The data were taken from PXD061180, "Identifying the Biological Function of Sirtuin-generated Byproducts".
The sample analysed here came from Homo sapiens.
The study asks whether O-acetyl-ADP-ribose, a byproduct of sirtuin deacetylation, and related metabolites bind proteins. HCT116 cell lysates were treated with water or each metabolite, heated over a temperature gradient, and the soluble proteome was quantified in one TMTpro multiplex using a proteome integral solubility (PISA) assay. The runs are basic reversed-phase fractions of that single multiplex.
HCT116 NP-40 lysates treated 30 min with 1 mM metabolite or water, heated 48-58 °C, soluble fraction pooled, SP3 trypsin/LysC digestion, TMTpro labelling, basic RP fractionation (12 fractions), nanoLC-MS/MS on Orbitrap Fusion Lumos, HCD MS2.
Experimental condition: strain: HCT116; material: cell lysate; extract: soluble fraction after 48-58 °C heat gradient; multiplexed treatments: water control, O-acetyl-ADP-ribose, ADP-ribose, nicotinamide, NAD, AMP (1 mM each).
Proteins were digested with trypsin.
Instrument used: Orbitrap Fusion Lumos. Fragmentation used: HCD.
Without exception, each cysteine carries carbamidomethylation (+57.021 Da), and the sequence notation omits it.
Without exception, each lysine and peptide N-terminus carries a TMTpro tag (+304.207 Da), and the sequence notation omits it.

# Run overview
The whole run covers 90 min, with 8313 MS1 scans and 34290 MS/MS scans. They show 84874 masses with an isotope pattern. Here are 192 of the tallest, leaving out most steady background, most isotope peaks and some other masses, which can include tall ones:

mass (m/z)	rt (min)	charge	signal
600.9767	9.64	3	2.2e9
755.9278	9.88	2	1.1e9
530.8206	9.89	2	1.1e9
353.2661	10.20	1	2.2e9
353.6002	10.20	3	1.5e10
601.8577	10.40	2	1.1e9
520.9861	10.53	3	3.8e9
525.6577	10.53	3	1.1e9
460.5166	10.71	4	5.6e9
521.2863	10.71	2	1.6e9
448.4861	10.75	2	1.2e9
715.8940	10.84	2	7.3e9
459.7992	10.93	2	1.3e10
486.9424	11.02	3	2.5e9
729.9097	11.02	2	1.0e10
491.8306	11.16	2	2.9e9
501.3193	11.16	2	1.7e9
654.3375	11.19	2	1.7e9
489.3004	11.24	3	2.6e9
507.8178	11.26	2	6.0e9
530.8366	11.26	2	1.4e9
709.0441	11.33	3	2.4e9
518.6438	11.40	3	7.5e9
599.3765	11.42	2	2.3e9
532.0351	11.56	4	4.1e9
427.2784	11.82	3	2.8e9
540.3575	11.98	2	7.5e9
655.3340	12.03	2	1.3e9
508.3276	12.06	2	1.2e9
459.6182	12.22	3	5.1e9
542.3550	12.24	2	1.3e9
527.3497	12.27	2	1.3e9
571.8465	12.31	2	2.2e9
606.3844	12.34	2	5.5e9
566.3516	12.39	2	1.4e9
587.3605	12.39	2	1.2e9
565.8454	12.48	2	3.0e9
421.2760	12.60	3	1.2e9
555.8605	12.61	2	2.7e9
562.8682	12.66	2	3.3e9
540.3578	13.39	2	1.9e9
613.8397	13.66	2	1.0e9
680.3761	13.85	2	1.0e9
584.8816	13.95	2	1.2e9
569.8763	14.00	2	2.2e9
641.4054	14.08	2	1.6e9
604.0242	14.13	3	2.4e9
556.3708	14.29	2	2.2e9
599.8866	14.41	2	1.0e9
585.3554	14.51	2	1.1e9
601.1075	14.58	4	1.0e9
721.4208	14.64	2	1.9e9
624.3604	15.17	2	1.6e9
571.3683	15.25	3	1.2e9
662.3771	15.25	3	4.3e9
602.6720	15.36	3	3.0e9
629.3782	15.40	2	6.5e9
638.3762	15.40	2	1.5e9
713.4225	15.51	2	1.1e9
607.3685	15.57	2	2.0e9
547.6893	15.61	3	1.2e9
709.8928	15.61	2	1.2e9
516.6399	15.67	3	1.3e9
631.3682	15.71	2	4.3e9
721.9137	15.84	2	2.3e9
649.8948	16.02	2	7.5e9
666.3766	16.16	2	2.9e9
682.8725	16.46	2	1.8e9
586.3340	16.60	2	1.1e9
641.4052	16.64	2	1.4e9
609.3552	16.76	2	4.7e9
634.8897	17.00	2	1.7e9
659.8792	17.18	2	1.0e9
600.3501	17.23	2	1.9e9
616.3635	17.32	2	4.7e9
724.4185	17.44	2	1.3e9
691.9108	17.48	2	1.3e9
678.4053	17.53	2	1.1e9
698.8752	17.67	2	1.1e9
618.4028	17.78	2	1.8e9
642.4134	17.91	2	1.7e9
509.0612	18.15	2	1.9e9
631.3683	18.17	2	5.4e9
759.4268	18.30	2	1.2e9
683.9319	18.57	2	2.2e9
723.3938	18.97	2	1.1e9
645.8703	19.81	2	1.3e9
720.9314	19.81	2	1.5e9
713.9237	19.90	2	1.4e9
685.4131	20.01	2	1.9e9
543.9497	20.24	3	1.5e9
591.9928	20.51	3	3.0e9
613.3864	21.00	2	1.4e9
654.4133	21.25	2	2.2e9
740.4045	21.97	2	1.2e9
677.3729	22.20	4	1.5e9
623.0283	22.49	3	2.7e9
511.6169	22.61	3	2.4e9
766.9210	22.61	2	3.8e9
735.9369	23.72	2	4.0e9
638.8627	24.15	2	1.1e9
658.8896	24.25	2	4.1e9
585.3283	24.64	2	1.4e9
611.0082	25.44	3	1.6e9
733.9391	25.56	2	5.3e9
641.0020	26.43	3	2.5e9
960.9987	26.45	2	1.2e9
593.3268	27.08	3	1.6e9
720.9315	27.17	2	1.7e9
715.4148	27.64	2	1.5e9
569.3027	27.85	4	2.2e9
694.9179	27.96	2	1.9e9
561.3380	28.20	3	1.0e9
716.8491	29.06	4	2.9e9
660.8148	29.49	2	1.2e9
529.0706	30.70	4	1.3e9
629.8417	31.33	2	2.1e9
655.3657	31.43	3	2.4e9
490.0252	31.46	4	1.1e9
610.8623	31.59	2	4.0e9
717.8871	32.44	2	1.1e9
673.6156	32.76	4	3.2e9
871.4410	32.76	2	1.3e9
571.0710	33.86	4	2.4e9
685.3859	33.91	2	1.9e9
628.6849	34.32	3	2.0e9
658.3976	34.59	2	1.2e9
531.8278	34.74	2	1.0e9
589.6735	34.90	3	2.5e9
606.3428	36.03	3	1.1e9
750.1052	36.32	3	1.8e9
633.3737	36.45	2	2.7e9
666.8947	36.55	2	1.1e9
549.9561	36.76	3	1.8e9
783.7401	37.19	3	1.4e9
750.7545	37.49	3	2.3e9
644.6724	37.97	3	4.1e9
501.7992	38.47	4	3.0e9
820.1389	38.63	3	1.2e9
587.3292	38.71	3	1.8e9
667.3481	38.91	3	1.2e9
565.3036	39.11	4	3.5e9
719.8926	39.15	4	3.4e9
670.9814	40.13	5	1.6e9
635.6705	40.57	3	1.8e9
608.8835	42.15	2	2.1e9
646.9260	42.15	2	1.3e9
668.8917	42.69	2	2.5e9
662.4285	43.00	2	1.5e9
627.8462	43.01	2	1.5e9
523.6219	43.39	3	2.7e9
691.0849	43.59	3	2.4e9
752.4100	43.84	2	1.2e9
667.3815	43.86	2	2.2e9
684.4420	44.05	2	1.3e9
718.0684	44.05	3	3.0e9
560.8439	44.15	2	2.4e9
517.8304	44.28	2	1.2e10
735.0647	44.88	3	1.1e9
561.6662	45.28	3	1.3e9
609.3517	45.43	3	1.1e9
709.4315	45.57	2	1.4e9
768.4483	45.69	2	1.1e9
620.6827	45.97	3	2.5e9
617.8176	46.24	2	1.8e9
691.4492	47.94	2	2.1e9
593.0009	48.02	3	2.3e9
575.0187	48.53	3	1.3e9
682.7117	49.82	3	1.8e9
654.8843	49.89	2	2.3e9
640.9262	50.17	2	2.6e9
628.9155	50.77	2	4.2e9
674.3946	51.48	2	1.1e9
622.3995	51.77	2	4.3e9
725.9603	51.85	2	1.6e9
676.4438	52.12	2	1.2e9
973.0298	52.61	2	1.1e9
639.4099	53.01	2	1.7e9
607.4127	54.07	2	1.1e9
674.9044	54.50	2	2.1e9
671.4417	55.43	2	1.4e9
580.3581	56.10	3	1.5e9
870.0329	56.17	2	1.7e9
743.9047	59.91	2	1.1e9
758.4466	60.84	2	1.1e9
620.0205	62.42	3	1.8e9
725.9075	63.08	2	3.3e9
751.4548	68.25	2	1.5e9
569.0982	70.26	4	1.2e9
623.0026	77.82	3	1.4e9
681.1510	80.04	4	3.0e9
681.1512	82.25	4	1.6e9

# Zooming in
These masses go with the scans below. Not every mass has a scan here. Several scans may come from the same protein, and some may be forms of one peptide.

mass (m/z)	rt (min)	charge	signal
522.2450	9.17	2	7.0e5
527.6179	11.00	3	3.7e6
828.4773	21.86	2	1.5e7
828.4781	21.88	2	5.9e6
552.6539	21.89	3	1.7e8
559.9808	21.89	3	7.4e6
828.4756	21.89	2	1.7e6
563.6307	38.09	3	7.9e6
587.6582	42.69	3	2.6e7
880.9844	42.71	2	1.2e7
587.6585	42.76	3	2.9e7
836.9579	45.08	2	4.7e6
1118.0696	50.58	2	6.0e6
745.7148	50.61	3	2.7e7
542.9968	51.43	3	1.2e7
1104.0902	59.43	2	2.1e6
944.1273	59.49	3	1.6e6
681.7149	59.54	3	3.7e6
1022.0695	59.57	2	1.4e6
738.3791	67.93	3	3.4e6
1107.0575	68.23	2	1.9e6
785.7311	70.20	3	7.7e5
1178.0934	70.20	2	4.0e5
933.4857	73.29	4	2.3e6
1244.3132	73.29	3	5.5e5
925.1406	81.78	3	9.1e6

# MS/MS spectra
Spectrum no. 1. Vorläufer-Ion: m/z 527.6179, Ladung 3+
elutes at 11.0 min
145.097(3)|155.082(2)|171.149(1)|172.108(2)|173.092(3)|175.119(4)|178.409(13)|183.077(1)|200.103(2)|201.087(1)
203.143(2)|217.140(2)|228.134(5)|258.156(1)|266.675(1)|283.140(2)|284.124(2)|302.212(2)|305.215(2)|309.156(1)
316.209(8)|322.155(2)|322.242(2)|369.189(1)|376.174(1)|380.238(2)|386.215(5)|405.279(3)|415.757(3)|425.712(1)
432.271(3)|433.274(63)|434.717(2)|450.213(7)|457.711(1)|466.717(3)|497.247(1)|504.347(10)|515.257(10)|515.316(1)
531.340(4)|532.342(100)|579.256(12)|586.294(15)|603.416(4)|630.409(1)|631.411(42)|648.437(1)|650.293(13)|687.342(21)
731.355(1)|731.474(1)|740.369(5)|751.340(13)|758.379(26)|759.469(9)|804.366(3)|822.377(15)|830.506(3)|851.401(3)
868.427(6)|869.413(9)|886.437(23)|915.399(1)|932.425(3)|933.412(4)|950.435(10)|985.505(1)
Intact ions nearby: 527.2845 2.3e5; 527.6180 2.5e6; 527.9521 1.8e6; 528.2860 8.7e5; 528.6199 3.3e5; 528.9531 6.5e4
Call: QVVQATAEQM[Oxidation]R
How sure: very strong, 99%
Fragment matches: 145.097: int(AT-CO); 155.082: int(AT-H2O); 172.108: int(QA-CO); 173.092: int(AT); 175.119: y1; 183.077: int(AE-H2O); 200.103: int(QA); 201.087: int(AE); 228.134: int(VQ); 258.156: y2-CH4SO; 305.215: intact tag; 322.155: y2; 376.174: y6^2; 386.215: y3-CH4SO; 405.279: a1; 433.274: b1; 450.213: y3; 466.717: y8-H2O^2; 504.347: a2; 515.257: y4-CH4SO; 515.316: b2-NH3; 532.342: b2; 579.256: y4; 586.294: y5-CH4SO; 603.416: a3; 631.411: b3; 650.293: y5; 687.342: y6-CH4SO; 731.474: a4; 751.340: y6; 758.379: y7-CH4SO; 759.469: b4; 804.366: y7-H2O; 822.377: y7; 830.506: b5; 886.437: y8-CH4SO; 932.425: y8-H2O; 933.412: y8-NH3; 950.435: y8; 985.505: y9-CH4SO

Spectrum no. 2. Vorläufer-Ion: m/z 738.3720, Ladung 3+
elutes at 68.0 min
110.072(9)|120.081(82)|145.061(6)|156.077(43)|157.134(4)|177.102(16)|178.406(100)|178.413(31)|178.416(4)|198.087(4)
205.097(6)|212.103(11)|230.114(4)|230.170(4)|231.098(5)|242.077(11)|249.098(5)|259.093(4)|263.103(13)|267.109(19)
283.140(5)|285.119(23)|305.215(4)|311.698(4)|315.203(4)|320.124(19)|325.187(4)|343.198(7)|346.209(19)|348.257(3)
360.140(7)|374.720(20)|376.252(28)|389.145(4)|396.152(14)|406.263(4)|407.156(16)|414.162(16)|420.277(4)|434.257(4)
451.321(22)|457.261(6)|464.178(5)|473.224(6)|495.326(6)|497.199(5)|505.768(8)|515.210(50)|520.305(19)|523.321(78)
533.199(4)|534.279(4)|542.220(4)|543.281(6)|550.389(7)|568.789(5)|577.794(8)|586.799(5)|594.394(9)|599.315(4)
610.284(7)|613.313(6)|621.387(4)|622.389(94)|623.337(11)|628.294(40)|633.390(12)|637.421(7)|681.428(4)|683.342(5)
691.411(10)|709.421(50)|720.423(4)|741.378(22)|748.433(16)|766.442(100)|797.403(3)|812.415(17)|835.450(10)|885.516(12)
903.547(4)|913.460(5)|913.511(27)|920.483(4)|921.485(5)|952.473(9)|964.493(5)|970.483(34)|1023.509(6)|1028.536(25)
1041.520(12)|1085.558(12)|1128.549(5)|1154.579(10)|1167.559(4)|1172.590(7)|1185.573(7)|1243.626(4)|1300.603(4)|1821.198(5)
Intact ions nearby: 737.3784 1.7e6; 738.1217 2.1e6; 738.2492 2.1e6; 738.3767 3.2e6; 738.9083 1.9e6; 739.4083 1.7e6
Call: AFVSGFDGSAGTAIITEEH
How sure: very strong, 99%
Fragment matches: 110.072: immonium H; 120.081: immonium F; 145.061: int(SG); 156.077: y1; 177.102: int(GF-CO); 205.097: int(GF); 212.103: int(AGT-H2O); 230.114: int(AGT); 231.098: int(TE); 259.093: int(EE); 263.103: int(FD); 267.109: y2-H2O; 285.119: y2; 305.215: intact tag; 320.124: int(GFD); 343.198: int(GTAI); 348.257: a1; 360.140: int(TEE); 376.252: b1; 396.152: y3-H2O; 407.156: int(SGFD); 414.162: y3; 473.224: int(ITEE); 495.326: a2; 497.199: y4-H2O; 515.210: y4; 523.321: b2; 594.394: a3; 610.284: y5-H2O; 622.389: b3; 628.294: y5; 681.428: a4; 691.411: b4-H2O; 709.421: b4; 741.378: y6; 748.433: b5-H2O; 766.442: b5; 812.415: y7; 885.516: a6; 913.460: y8; 913.511: b6; 952.473: y9-H2O; 970.483: y9; 1023.509: y10-H2O; 1028.536: b7; 1041.520: y10; 1085.558: b8; 1128.549: y11; 1154.579: b9-H2O; 1167.559: y12-H2O; 1172.590: b9; 1185.573: y12; 1243.626: b10; 1300.603: y13

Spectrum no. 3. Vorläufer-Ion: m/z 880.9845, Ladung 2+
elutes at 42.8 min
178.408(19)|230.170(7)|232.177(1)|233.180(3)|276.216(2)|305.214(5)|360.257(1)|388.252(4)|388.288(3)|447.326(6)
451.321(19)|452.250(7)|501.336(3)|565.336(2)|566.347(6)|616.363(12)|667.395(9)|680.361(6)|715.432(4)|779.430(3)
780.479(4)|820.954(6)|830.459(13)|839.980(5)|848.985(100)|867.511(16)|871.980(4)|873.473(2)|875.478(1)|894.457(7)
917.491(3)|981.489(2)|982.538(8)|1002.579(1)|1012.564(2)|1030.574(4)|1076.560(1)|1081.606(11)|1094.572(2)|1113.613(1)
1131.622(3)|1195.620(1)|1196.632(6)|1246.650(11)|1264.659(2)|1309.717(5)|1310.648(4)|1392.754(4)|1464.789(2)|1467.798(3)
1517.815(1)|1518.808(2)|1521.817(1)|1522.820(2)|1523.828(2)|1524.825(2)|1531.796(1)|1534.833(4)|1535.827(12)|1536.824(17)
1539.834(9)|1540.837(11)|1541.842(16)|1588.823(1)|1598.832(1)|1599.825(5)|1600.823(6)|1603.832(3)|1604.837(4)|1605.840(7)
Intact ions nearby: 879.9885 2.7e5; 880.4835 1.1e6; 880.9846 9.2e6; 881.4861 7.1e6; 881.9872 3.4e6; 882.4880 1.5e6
Call: M[Oxidation]IDVDSLTDK
How sure: very strong, 99%
Fragment matches: 305.214: intact tag; 451.321: y1; 452.250: b1; 501.336: b2-CH4SO; 565.336: b2; 566.347: y2; 616.363: b3-CH4SO; 667.395: y3; 680.361: b3; 715.432: b4-CH4SO; 779.430: b4; 780.479: y4; 830.459: b5-CH4SO; 848.985: precursor-CH4SO^2; 867.511: y5; 871.980: precursor-H2O^2; 894.457: b5; 917.491: b6-CH4SO; 981.489: b6; 982.538: y6; 1030.574: b7-CH4SO; 1076.560: b7-H2O; 1081.606: y7; 1094.572: b7; 1131.622: b8-CH4SO; 1195.620: b8; 1196.632: y8; 1246.650: b9-CH4SO; 1309.717: y9; 1310.648: b9

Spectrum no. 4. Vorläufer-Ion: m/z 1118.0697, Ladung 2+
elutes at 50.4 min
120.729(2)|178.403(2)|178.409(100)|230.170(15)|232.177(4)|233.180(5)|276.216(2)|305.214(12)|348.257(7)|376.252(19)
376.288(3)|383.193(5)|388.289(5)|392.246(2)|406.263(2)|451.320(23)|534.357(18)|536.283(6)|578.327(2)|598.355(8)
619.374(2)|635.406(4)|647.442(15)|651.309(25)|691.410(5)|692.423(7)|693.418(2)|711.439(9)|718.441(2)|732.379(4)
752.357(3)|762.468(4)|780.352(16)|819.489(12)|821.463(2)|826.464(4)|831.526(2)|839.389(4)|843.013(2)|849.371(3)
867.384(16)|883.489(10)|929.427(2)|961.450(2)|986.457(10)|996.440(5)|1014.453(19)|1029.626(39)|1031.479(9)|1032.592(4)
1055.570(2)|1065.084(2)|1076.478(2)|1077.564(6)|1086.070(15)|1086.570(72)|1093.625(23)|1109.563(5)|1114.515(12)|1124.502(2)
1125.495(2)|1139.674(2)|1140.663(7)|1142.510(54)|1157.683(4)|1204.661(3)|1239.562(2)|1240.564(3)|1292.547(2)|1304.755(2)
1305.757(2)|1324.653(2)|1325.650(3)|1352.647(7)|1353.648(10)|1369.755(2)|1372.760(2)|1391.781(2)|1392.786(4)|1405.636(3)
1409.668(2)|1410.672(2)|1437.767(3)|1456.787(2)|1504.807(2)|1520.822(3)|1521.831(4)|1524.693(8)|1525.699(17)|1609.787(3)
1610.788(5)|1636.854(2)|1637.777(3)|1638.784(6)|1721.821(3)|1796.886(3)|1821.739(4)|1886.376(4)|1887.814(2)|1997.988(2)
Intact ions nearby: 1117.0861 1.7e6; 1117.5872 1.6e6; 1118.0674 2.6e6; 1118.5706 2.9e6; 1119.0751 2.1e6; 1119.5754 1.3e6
Call: ACDESFQPLGDIM[Oxidation]K
How sure: very strong, 99%
Fragment matches: 305.214: intact tag; 348.257: a1; 376.252: b1; 383.193: int(PLGD); 451.320: y1; 534.357: y2-CH4SO; 536.283: b2; 598.355: y2; 647.442: y3-CH4SO; 651.309: b3; 711.439: y3; 752.357: a4; 762.468: y4-CH4SO; 780.352: b4; 819.489: y5-CH4SO; 826.464: y4; 839.389: a5; 849.371: b5-H2O; 867.384: b5; 883.489: y5; 986.457: a6; 996.440: b6-H2O; 1014.453: b6; 1029.626: y7-CH4SO; 1086.070: precursor-CH4SO^2; 1093.625: y7; 1109.563: precursor-NH3^2; 1114.515: a7; 1124.502: b7-H2O; 1142.510: b7; 1157.683: y8-CH4SO; 1204.661: y8-NH3; 1239.562: b8; 1240.564: b8 isotope; 1304.755: y9-CH4SO; 1305.757: y9-CH4SO isotope; 1324.653: a9; 1325.650: a9 isotope; 1352.647: b9; 1353.648: b9 isotope; 1391.781: y10-CH4SO; 1392.786: y10-CH4SO isotope; 1409.668: b10; 1410.672: b10 isotope; 1437.767: y10-H2O; 1520.822: y11-CH4SO; 1521.831: y11-CH4SO isotope; 1524.693: b11; 1609.787: a12; 1610.788: a12 isotope; 1637.777: b12; 1638.784: b12 isotope

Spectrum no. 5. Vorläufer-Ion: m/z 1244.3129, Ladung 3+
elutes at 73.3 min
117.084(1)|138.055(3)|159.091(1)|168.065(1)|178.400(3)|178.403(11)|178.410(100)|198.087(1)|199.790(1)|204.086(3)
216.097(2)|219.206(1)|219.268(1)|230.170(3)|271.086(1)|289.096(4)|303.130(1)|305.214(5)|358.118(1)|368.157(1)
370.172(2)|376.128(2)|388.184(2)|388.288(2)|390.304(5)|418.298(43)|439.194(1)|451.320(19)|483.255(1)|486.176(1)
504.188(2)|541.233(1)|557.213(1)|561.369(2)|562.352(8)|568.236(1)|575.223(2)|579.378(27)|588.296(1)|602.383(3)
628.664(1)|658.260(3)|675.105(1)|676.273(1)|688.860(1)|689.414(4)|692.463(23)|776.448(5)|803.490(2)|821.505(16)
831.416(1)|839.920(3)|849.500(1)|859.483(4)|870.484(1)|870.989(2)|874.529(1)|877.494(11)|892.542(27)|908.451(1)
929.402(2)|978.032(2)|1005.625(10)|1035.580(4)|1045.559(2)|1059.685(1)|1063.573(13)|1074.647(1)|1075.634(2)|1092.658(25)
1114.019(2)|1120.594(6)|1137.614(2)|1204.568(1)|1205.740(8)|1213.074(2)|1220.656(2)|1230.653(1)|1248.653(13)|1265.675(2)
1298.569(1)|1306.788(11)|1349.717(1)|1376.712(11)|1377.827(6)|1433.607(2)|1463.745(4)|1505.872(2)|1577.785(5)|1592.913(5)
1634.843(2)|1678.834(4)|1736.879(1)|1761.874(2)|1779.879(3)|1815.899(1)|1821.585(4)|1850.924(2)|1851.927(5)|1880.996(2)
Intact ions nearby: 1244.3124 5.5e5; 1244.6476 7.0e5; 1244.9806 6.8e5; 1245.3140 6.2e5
Call: LPSSSTWGQQSNTTACQSQATLSLAEIQK
How sure: very strong, 99%
Fragment matches: 159.091: immonium W; 198.087: int(QS-H2O); 216.097: int(QS); 289.096: int(CQ); 303.130: int(SNT); 305.214: intact tag; 358.118: int(CQS-H2O); 376.128: int(CQS); 388.184: int(NTTA); 390.304: a1; 418.298: b1; 451.320: y1; 504.188: int(CQSQ); 561.369: y2-H2O; 562.352: y2-NH3; 579.378: y2; 602.383: b3; 689.414: b4; 692.463: y3; 776.448: b5; 803.490: y4-H2O; 821.505: y4; 849.500: a6; 859.483: b6-H2O; 874.529: y5-H2O; 877.494: b6; 892.542: y5; 1005.625: y6; 1035.580: a7; 1045.559: b7-H2O; 1063.573: b7; 1074.647: y7-H2O; 1075.634: y7-NH3; 1092.658: y7; 1120.594: b8; 1205.740: y8; 1220.656: a9; 1230.653: b9-H2O; 1248.653: b9; 1306.788: y9; 1376.712: b10; 1377.827: y10; 1463.745: b11; 1505.872: y11; 1577.785: b12; 1592.913: y12; 1678.834: b13; 1761.874: b14-H2O; 1779.879: b14; 1850.924: b15; 1880.996: y14

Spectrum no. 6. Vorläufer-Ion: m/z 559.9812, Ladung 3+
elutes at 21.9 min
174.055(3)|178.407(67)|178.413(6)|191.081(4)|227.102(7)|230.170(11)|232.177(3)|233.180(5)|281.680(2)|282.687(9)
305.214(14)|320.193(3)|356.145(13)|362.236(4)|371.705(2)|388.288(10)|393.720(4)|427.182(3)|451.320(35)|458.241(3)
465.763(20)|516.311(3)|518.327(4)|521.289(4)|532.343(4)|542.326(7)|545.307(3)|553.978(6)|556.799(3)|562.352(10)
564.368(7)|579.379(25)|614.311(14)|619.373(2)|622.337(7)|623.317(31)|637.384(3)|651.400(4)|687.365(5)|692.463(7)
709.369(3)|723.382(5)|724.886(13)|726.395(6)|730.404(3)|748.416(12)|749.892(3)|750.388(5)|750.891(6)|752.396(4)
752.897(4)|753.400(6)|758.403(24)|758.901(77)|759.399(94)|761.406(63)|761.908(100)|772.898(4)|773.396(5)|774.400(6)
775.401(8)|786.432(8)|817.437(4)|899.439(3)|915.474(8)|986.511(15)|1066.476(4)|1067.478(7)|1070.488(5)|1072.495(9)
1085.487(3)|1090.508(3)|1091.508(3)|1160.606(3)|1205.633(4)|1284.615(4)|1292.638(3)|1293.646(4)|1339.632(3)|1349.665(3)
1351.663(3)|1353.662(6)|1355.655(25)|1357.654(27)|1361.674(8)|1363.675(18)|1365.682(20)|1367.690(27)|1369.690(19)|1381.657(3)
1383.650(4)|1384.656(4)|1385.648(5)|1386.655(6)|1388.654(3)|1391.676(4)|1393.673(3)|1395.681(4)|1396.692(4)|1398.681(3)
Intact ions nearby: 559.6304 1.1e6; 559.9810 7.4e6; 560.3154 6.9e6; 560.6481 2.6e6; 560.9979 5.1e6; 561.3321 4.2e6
Call: GGVTEISAADK with a sodium ion in place of a proton (+21.982 Da) (unlocalised)
How sure: weak, 40%
Fragment matches: 305.214: intact tag; 362.236: b1; 451.320: y1; 465.763: y6^2; 518.327: b3; 553.978: precursor-H2O^3; 619.373: b4; 730.404: y4; 748.416: b5; 817.437: y5; 1160.606: y8

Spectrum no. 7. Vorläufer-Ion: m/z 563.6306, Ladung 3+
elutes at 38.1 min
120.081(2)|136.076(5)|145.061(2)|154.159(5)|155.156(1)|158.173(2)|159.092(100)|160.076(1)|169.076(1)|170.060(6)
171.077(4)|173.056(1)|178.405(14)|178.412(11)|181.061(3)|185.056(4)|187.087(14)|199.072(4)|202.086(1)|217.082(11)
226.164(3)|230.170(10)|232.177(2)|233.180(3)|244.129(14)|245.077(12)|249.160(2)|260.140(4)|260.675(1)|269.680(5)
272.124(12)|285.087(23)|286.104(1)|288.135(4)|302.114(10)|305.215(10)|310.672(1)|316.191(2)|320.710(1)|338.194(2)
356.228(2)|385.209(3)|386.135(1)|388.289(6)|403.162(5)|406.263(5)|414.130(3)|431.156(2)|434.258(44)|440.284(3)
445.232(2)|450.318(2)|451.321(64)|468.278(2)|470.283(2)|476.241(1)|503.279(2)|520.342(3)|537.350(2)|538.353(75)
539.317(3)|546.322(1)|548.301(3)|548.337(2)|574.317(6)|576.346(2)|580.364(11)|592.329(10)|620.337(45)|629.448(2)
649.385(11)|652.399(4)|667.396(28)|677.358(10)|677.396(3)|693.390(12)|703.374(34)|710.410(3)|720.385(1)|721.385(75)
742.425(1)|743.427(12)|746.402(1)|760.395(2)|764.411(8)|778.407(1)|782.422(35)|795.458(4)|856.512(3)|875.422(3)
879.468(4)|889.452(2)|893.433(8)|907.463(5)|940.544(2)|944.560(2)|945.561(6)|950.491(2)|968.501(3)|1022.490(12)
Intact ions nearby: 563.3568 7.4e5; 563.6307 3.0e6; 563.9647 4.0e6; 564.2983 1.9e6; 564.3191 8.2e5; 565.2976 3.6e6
Call: EWTWDESK
How sure: very strong, 99%
Fragment matches: 159.092: immonium W; 199.072: int(ES-H2O); 217.082: int(ES); 226.164: y1^2; 245.077: int(DE); 260.140: int(WT-CO); 260.675: y2-H2O^2; 269.680: y2^2; 288.135: int(WT); 302.114: int(WD); 305.215: intact tag; 403.162: int(TWD); 406.263: a1; 431.156: int(WDE); 434.258: b1; 451.321: y1; 476.241: y5-NH3^2; 520.342: y2-H2O; 538.353: y2; 620.337: b2; 649.385: y3-H2O; 667.396: y3; 693.390: a3; 703.374: b3-H2O; 721.385: b3; 764.411: y4-H2O; 782.422: y4; 879.468: a4; 889.452: b4-H2O; 907.463: b4; 950.491: y5-H2O; 968.501: y5; 1022.490: b5

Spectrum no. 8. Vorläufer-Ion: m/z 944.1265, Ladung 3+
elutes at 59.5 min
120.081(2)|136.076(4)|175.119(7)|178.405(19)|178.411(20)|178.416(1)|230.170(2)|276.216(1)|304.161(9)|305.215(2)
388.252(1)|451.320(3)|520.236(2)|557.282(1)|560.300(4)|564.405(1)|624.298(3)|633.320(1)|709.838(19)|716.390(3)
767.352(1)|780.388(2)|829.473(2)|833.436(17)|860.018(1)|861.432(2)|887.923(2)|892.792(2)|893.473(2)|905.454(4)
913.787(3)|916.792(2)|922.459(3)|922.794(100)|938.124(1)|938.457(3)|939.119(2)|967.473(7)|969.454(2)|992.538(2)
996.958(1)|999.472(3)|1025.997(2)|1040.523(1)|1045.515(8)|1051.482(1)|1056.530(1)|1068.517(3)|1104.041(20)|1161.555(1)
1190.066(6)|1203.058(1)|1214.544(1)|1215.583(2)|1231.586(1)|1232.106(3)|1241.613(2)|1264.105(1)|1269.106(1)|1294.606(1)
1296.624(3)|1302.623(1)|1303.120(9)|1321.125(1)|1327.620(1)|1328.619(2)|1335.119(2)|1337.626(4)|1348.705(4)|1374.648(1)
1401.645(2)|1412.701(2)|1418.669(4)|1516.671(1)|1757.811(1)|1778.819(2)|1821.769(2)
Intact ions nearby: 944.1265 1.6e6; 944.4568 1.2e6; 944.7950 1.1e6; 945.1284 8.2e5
Call: M[Oxidation]GDGVLYGALDCGRPDSLLSEER
How sure: very strong, 99%
Fragment matches: 136.076: immonium Y; 175.119: y1; 304.161: y2; 305.215: intact tag; 520.236: y4; 560.300: b3-CH4SO; 624.298: b3; 633.320: y5; 709.838: y12^2; 716.390: b5-CH4SO; 767.352: y13^2; 780.388: b5; 829.473: b6-CH4SO; 833.436: y7; 887.923: y16^2; 893.473: b6; 922.794: precursor-CH4SO^3; 938.124: precursor-H2O^3; 938.457: precursor-NH3^3; 969.454: y17^2; 992.538: b7-CH4SO; 999.472: b16^2; 1025.997: y18^2; 1045.515: y9; 1056.530: b7; 1104.041: y20^2; 1161.555: y21^2; 1190.066: y22^2; 1241.613: y11-NH3; 1264.105: b21^2; 1328.619: b22^2; 1348.705: b11-CH4SO; 1401.645: y12-NH3; 1412.701: b11; 1418.669: y12; 1516.671: y13-NH3; 1757.811: y16-NH3

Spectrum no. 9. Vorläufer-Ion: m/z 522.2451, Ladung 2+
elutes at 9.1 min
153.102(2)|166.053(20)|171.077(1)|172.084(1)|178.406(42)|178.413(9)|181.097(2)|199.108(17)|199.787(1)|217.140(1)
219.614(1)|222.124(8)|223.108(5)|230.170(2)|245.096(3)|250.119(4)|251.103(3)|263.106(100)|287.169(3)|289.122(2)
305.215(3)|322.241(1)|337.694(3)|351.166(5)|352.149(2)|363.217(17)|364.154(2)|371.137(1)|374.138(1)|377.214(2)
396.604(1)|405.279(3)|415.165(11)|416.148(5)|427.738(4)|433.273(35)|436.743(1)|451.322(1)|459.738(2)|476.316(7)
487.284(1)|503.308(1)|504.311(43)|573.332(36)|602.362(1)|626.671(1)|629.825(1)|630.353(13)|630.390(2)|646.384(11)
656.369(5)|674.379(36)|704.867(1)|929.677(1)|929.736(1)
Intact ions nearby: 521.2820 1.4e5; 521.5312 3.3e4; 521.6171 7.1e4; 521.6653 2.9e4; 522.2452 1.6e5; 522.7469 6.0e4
Call: not identified

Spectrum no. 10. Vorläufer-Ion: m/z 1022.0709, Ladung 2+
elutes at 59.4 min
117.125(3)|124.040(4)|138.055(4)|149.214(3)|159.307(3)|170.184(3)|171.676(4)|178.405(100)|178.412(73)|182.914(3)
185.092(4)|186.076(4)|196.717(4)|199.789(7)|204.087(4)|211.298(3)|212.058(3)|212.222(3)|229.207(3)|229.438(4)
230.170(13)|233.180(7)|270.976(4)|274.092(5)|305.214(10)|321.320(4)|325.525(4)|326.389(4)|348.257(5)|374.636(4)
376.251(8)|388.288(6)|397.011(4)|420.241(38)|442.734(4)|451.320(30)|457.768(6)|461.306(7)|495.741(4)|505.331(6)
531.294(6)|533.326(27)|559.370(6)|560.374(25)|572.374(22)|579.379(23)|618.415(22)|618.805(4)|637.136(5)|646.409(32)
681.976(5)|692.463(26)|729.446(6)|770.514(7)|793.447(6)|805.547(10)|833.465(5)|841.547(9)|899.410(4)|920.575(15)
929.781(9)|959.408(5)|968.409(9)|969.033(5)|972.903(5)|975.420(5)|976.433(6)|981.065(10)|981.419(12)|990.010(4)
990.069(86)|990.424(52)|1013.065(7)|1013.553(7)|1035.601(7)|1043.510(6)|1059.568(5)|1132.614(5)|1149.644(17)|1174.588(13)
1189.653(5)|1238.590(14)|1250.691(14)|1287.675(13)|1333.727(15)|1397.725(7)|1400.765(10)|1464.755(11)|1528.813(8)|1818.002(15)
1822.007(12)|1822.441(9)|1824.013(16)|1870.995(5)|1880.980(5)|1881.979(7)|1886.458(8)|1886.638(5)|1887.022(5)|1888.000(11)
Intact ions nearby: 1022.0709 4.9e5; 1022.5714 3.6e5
Call: DLIM[Oxidation]TNDDILQK
How sure: very strong, 99%
Fragment matches: 305.214: intact tag; 420.241: b1; 451.320: y1; 505.331: a2; 533.326: b2; 579.379: y2; 618.415: a3; 646.409: b3; 692.463: y3; 729.446: b4-CH4SO; 793.447: b4; 805.547: y4; 920.575: y5; 990.069: precursor-CH4SO^2; 1013.065: precursor-H2O^2; 1013.553: precursor-NH3^2; 1035.601: y6; 1059.568: b7-CH4SO; 1132.614: y7-NH3; 1149.644: y7; 1174.588: b8-CH4SO; 1238.590: b8; 1250.691: y8; 1287.675: b9-CH4SO; 1333.727: y9-CH4SO; 1397.725: y9; 1400.765: b10-CH4SO; 1464.755: b10; 1528.813: b11-CH4SO

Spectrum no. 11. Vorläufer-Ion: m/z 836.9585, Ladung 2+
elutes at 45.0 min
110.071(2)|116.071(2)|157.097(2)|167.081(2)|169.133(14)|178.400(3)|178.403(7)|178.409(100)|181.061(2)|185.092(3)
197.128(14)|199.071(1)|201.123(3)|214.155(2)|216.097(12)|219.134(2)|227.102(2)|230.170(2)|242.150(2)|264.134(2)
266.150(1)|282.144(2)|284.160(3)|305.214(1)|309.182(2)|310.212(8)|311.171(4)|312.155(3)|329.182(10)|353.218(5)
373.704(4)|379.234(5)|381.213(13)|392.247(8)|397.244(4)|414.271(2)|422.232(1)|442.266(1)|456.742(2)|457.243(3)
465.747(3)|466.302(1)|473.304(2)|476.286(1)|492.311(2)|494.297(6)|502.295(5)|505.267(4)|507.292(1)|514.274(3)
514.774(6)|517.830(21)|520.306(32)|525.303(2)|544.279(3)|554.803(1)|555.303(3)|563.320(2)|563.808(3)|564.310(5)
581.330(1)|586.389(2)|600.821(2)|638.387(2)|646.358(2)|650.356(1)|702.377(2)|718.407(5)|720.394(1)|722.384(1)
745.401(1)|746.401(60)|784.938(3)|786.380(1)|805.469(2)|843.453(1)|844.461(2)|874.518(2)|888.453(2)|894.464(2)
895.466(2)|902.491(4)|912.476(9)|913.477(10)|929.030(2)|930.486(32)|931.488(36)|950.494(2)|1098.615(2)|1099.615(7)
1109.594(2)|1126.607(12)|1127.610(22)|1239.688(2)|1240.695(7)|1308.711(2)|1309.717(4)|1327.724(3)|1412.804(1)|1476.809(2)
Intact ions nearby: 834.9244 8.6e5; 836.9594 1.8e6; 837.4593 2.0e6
Call: SQPEPSPVLSQLS
How sure: very strong, 99%
Fragment matches: 201.123: y2-H2O; 219.134: y2; 264.134: int(PSP-H2O); 266.150: int(SPV-H2O); 282.144: int(PSP); 284.160: int(SPV); 305.214: intact tag; 310.212: int(PVL); 329.182: y3-H2O; 381.213: int(PSPV); 392.247: b1; 397.244: int(SPVL); 442.266: int(LSQL); 492.311: a2; 494.297: int(PSPVL); 502.295: b2-H2O; 520.306: b2; 525.303: int(PVLSQ); 581.330: int(PSPVLS); 638.387: int(PVLSQL); 718.407: a4; 746.401: b4; 843.453: b5; 902.491: a6; 912.476: b6-H2O; 913.477: b6-H2O isotope; 930.486: b6; 931.488: b6 isotope; 1098.615: a8; 1126.607: b8; 1239.688: b9; 1308.711: b10-H2O

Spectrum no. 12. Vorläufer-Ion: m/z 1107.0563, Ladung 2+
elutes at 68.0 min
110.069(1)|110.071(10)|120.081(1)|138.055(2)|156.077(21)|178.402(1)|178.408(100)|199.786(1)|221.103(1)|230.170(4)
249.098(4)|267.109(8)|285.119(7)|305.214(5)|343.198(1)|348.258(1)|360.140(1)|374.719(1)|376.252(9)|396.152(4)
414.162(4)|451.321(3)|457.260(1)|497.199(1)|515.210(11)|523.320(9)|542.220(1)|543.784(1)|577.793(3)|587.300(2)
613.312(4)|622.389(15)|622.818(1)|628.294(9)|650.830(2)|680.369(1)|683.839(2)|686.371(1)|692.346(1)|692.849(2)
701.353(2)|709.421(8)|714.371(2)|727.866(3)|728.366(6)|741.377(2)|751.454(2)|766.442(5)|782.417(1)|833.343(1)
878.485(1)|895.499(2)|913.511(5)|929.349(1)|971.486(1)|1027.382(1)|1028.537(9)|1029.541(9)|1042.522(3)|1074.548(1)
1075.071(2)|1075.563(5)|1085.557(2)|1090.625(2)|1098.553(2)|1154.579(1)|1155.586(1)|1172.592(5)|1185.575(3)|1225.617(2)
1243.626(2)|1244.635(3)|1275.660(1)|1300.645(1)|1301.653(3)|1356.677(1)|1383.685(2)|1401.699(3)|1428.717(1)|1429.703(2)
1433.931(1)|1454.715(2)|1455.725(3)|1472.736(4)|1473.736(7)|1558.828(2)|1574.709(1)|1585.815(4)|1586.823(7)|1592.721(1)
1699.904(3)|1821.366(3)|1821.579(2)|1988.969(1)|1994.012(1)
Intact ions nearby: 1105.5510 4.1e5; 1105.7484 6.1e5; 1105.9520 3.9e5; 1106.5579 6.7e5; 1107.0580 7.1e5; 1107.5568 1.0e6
The same neutral mass as scan 2, in a different charge state and at about the same time. Recurring here: scan 2's b10, y1, y2, y3, y4, y5, y6 and y12.
Call: AFVSGFDGSAGTAIITEEH
How sure: very strong, 99%
Fragment matches: 110.071: immonium H; 120.081: immonium F; 156.077: y1; 267.109: y2-H2O; 285.119: y2; 305.214: intact tag; 343.198: int(GTAI); 348.258: a1; 360.140: int(TEE); 376.252: b1; 396.152: y3-H2O; 414.162: y3; 497.199: y4-H2O; 515.210: y4; 523.320: b2; 622.389: b3; 628.294: y5; 709.421: b4; 741.377: y6; 766.442: b5; 895.499: b6-H2O; 913.511: b6; 1028.537: b7; 1029.541: b7 isotope; 1085.557: b8; 1154.579: b9-H2O; 1155.586: b9-H2O isotope; 1172.592: b9; 1185.575: y12; 1225.617: b10-H2O; 1243.626: b10; 1244.635: b10 isotope; 1300.645: b11; 1383.685: b12-H2O; 1401.699: b12; 1454.715: b13-H2O; 1472.736: b13; 1473.736: b13 isotope; 1585.815: b14

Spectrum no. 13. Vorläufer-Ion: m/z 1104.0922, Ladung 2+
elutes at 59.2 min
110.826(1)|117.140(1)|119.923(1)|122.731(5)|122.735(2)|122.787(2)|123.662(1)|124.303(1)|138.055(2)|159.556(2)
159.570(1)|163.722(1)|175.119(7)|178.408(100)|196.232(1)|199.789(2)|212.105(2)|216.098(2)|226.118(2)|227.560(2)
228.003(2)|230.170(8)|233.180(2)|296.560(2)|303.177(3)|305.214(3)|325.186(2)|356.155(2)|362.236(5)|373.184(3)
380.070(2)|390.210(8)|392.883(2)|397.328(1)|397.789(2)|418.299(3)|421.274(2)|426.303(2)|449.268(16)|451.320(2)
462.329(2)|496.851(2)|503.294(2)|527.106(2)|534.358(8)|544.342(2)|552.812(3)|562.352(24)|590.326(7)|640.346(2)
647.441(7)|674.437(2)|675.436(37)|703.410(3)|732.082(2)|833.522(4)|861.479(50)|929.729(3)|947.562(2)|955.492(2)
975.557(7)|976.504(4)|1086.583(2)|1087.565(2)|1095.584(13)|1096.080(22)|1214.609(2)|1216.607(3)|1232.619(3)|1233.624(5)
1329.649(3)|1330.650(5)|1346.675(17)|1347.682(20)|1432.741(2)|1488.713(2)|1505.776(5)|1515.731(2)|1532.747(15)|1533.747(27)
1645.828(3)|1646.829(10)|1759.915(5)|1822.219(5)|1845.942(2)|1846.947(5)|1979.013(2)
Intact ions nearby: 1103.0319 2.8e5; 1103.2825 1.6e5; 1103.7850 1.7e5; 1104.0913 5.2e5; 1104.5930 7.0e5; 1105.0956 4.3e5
Call: GSLLWNQQDGTLSLSQR
How sure: very strong, 99%
Fragment matches: 175.119: y1; 216.098: int(SQ); 303.177: y2; 305.214: intact tag; 362.236: b1; 373.184: y3-NH3; 390.210: y3; 421.274: a2; 449.268: b2; 503.294: y4; 534.358: a3; 544.342: b3-H2O; 562.352: b3; 590.326: y5; 647.441: a4; 675.436: b4; 703.410: y6; 861.479: y8; 947.562: a6; 975.557: b6; 976.504: y9; 1086.583: b7-NH3; 1095.584: precursor-NH3^2; 1096.080: precursor-NH3^2 isotope; 1214.609: y11-H2O; 1232.619: y11; 1329.649: y12-NH3; 1346.675: y12; 1347.682: y12 isotope; 1515.731: y13-NH3; 1532.747: y13; 1533.747: y13 isotope; 1645.828: y14; 1845.942: y16

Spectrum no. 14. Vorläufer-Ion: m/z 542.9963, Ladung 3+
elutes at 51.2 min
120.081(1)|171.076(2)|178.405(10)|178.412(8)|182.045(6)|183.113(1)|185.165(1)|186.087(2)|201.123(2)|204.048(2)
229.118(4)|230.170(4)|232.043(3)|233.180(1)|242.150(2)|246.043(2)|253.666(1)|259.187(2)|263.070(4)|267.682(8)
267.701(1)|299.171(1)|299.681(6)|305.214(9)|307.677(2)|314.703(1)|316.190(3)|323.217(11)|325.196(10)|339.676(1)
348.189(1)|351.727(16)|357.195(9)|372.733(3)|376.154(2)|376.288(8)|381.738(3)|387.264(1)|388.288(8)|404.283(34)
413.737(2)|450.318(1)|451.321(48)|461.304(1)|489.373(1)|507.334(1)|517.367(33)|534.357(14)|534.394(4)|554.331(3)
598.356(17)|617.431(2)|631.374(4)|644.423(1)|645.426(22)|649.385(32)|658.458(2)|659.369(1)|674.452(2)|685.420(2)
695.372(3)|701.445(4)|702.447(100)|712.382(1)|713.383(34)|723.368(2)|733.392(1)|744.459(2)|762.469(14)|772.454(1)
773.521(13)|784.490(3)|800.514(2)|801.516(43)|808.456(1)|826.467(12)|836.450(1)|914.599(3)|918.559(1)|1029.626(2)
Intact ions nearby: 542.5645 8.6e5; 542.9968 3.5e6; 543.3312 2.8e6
Call: VLQGVIDM[Oxidation]K
How sure: very strong, 99%
Fragment matches: 186.087: int(QG); 201.123: int(ID-CO); 229.118: int(ID); 242.150: int(LQ); 263.070: int(DM[Oxidation]); 267.682: y2-CH4SO^2; 299.171: int(LQG); 299.681: y2^2; 305.214: intact tag; 325.196: y3-CH4SO^2; 348.189: y3-H2O^2; 357.195: y3^2; 376.154: int(IDM[Oxidation]); 376.288: a1; 381.738: y4-CH4SO^2; 404.283: b1; 413.737: y4^2; 451.321: y1; 489.373: a2; 517.367: b2; 534.357: y2-CH4SO; 598.356: y2; 617.431: a3; 645.426: b3; 649.385: y3-CH4SO; 674.452: a4; 685.420: b4-NH3; 695.372: y3-H2O; 702.447: b4; 713.383: y3; 762.469: y4-CH4SO; 773.521: a5; 784.490: b5-NH3; 801.516: b5; 808.456: y4-H2O; 826.467: y4; 914.599: b6; 918.559: y6-CH4SO; 1029.626: b7

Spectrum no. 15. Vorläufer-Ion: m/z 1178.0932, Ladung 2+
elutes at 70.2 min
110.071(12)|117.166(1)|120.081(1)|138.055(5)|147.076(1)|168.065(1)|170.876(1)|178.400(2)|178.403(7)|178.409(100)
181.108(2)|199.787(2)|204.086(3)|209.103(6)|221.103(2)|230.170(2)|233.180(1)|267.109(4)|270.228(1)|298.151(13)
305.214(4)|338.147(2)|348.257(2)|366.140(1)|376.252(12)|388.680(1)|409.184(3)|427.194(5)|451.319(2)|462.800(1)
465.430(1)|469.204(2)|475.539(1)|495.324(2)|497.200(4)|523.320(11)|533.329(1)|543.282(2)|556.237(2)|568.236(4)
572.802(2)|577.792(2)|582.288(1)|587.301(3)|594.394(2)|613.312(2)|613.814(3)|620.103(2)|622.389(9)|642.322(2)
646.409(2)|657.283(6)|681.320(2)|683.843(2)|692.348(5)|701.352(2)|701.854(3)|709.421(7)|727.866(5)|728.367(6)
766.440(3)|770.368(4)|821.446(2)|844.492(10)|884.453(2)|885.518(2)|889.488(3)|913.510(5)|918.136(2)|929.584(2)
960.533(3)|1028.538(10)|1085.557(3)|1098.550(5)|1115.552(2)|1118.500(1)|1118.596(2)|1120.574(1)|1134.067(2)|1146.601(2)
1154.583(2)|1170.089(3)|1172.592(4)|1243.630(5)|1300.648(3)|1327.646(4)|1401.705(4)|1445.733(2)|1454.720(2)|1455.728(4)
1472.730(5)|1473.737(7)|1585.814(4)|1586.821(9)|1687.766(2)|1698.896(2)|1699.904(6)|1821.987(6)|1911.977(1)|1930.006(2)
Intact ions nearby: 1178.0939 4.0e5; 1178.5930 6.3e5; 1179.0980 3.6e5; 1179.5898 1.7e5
Against scan 12, this peptide measures about 142.07 Da heavier. The peaks in common include that scan's b7, b8, b9, b10, b11, b12, b13 and b14. Shifted by that mass: that scan's y1 to 298.151 (y3 here), y2 to 427.194 (y4 here), y3 to 556.237 (y5 here), y4 to 657.283 (y6 here), y5 to 770.368 (y7 here).
Call: AFVSGFDGSAGTAIITEEHAA
How sure: very strong, 99%
Fragment matches: 110.071: immonium H; 120.081: immonium F; 298.151: y3; 305.214: intact tag; 338.147: int(EHA); 348.257: a1; 376.252: b1; 409.184: y4-H2O; 427.194: y4; 495.324: a2; 497.200: int(TEEH); 523.320: b2; 556.237: y5; 594.394: a3; 622.389: b3; 657.283: y6; 709.421: b4; 766.440: b5; 770.368: y7; 885.518: a6; 913.510: b6; 1028.538: b7; 1085.557: b8; 1154.583: b9-H2O; 1172.592: b9; 1243.630: b10; 1300.648: b11; 1327.646: y14; 1401.705: b12; 1454.720: b13-H2O; 1472.730: b13; 1473.737: b13 isotope; 1585.814: b14; 1698.896: b15

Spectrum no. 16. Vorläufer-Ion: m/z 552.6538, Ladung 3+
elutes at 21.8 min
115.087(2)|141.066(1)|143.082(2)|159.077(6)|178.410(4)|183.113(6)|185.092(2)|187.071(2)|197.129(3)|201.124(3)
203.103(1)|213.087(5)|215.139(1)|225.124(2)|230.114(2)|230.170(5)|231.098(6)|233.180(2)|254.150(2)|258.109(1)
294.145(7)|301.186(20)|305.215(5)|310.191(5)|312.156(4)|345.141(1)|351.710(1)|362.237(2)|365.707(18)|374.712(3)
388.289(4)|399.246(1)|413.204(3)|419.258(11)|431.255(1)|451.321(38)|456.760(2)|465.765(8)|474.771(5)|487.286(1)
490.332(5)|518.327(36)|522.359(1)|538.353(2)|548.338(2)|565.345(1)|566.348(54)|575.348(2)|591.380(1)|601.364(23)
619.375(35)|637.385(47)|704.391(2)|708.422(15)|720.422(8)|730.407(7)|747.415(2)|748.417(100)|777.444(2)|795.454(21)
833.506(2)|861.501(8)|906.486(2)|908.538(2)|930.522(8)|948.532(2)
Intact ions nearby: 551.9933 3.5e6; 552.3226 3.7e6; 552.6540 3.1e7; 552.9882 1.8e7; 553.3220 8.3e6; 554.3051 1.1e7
Call: GGVTEISAADK
How sure: very strong, 99%
Fragment matches: 115.087: int(AA-CO); 141.066: int(SA-H2O); 143.082: int(AA); 159.077: int(SA); 183.113: int(VT-H2O); 187.071: int(AD); 201.124: int(VT); 203.103: int(TE-CO); 213.087: int(TE-H2O); 230.114: int(SAA); 231.098: int(TE); 258.109: int(AAD); 305.215: intact tag; 310.191: y3-H2O^2; 345.141: int(SAAD); 362.237: b1; 419.258: b2; 451.321: y1; 490.332: a3; 518.327: b3; 548.338: y2-H2O; 566.348: y2; 591.380: a4; 601.364: b4-H2O; 619.375: b4; 637.385: y3; 708.422: y4; 720.422: a5; 730.407: b5-H2O; 748.417: b5; 777.444: y5-H2O; 795.454: y5; 833.506: a6; 861.501: b6; 908.538: y6; 930.522: b7-H2O; 948.532: b7

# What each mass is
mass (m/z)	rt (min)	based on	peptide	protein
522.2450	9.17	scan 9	unknown	-
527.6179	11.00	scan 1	QVVQATAEQM[Oxidation]R	UBAP2
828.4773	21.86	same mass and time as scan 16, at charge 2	GGVTEISAADK	XPNPEP1
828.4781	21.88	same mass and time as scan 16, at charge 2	GGVTEISAADK	XPNPEP1
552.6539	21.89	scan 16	GGVTEISAADK	XPNPEP1
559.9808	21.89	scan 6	GGVTEISAADK and a sodium ion in place of a proton (+21.982 Da), position not fixed by the fragments (only a guess)	XPNPEP1, if the peptide is right
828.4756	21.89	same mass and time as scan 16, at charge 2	GGVTEISAADK	XPNPEP1
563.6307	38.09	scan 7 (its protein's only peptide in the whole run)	EWTWDESK	NOS1AP (rests on one peptide)
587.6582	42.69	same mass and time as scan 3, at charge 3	M[Oxidation]IDVDSLTDK	XPNPEP1
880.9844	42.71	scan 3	M[Oxidation]IDVDSLTDK	XPNPEP1
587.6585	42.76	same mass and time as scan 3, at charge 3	M[Oxidation]IDVDSLTDK	XPNPEP1
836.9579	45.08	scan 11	SQPEPSPVLSQLS	UBAP2
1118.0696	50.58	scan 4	ACDESFQPLGDIM[Oxidation]K	GIGYF2
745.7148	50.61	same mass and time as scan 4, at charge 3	ACDESFQPLGDIM[Oxidation]K	GIGYF2
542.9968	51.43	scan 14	VLQGVIDM[Oxidation]K	ARMC8
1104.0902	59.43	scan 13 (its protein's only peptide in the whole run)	GSLLWNQQDGTLSLSQR	EMC10 (rests on one peptide)
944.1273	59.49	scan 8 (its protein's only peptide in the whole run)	M[Oxidation]GDGVLYGALDCGRPDSLLSEER	VPS18 (rests on one peptide)
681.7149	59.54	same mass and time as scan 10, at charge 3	DLIM[Oxidation]TNDDILQK	ARMC8
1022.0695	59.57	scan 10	DLIM[Oxidation]TNDDILQK	ARMC8
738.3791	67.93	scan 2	AFVSGFDGSAGTAIITEEH	XPNPEP1
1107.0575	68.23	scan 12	AFVSGFDGSAGTAIITEEH	XPNPEP1
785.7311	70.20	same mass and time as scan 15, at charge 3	AFVSGFDGSAGTAIITEEHAA	XPNPEP1
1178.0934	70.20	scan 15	AFVSGFDGSAGTAIITEEHAA	XPNPEP1
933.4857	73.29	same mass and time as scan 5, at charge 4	LPSSSTWGQQSNTTACQSQATLSLAEIQK	GIGYF2
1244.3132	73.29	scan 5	LPSSSTWGQQSNTTACQSQATLSLAEIQK	GIGYF2
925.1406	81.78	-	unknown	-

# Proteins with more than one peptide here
- Scans 1 and 11: 2 peptides of Ubiquitin-associated protein 2 (UBAP2, Q5T6F2). These scans cover residues 30-40 and 427-439 of its 1119 residues.
- Scans 2, 3, 12, 15 and 16: 4 peptides of Xaa-Pro aminopeptidase 1 (XPNPEP1, Q9NQW7). These scans cover residues 51-71, 355-365 and 571-580 of its 623 residues. Scan 6 may belong here too.
- Scans 4 and 5: 2 peptides of GRB10-interacting GYF protein 2 (GIGYF2, Q6Y7W6). These scans cover residues 572-585 and 923-951 of its 1299 residues.
- Scans 10 and 14: 2 peptides of Armadillo repeat-containing protein 8 (ARMC8, Q8IUR7). These scans cover residues 36-44 and 591-602 of its 673 residues.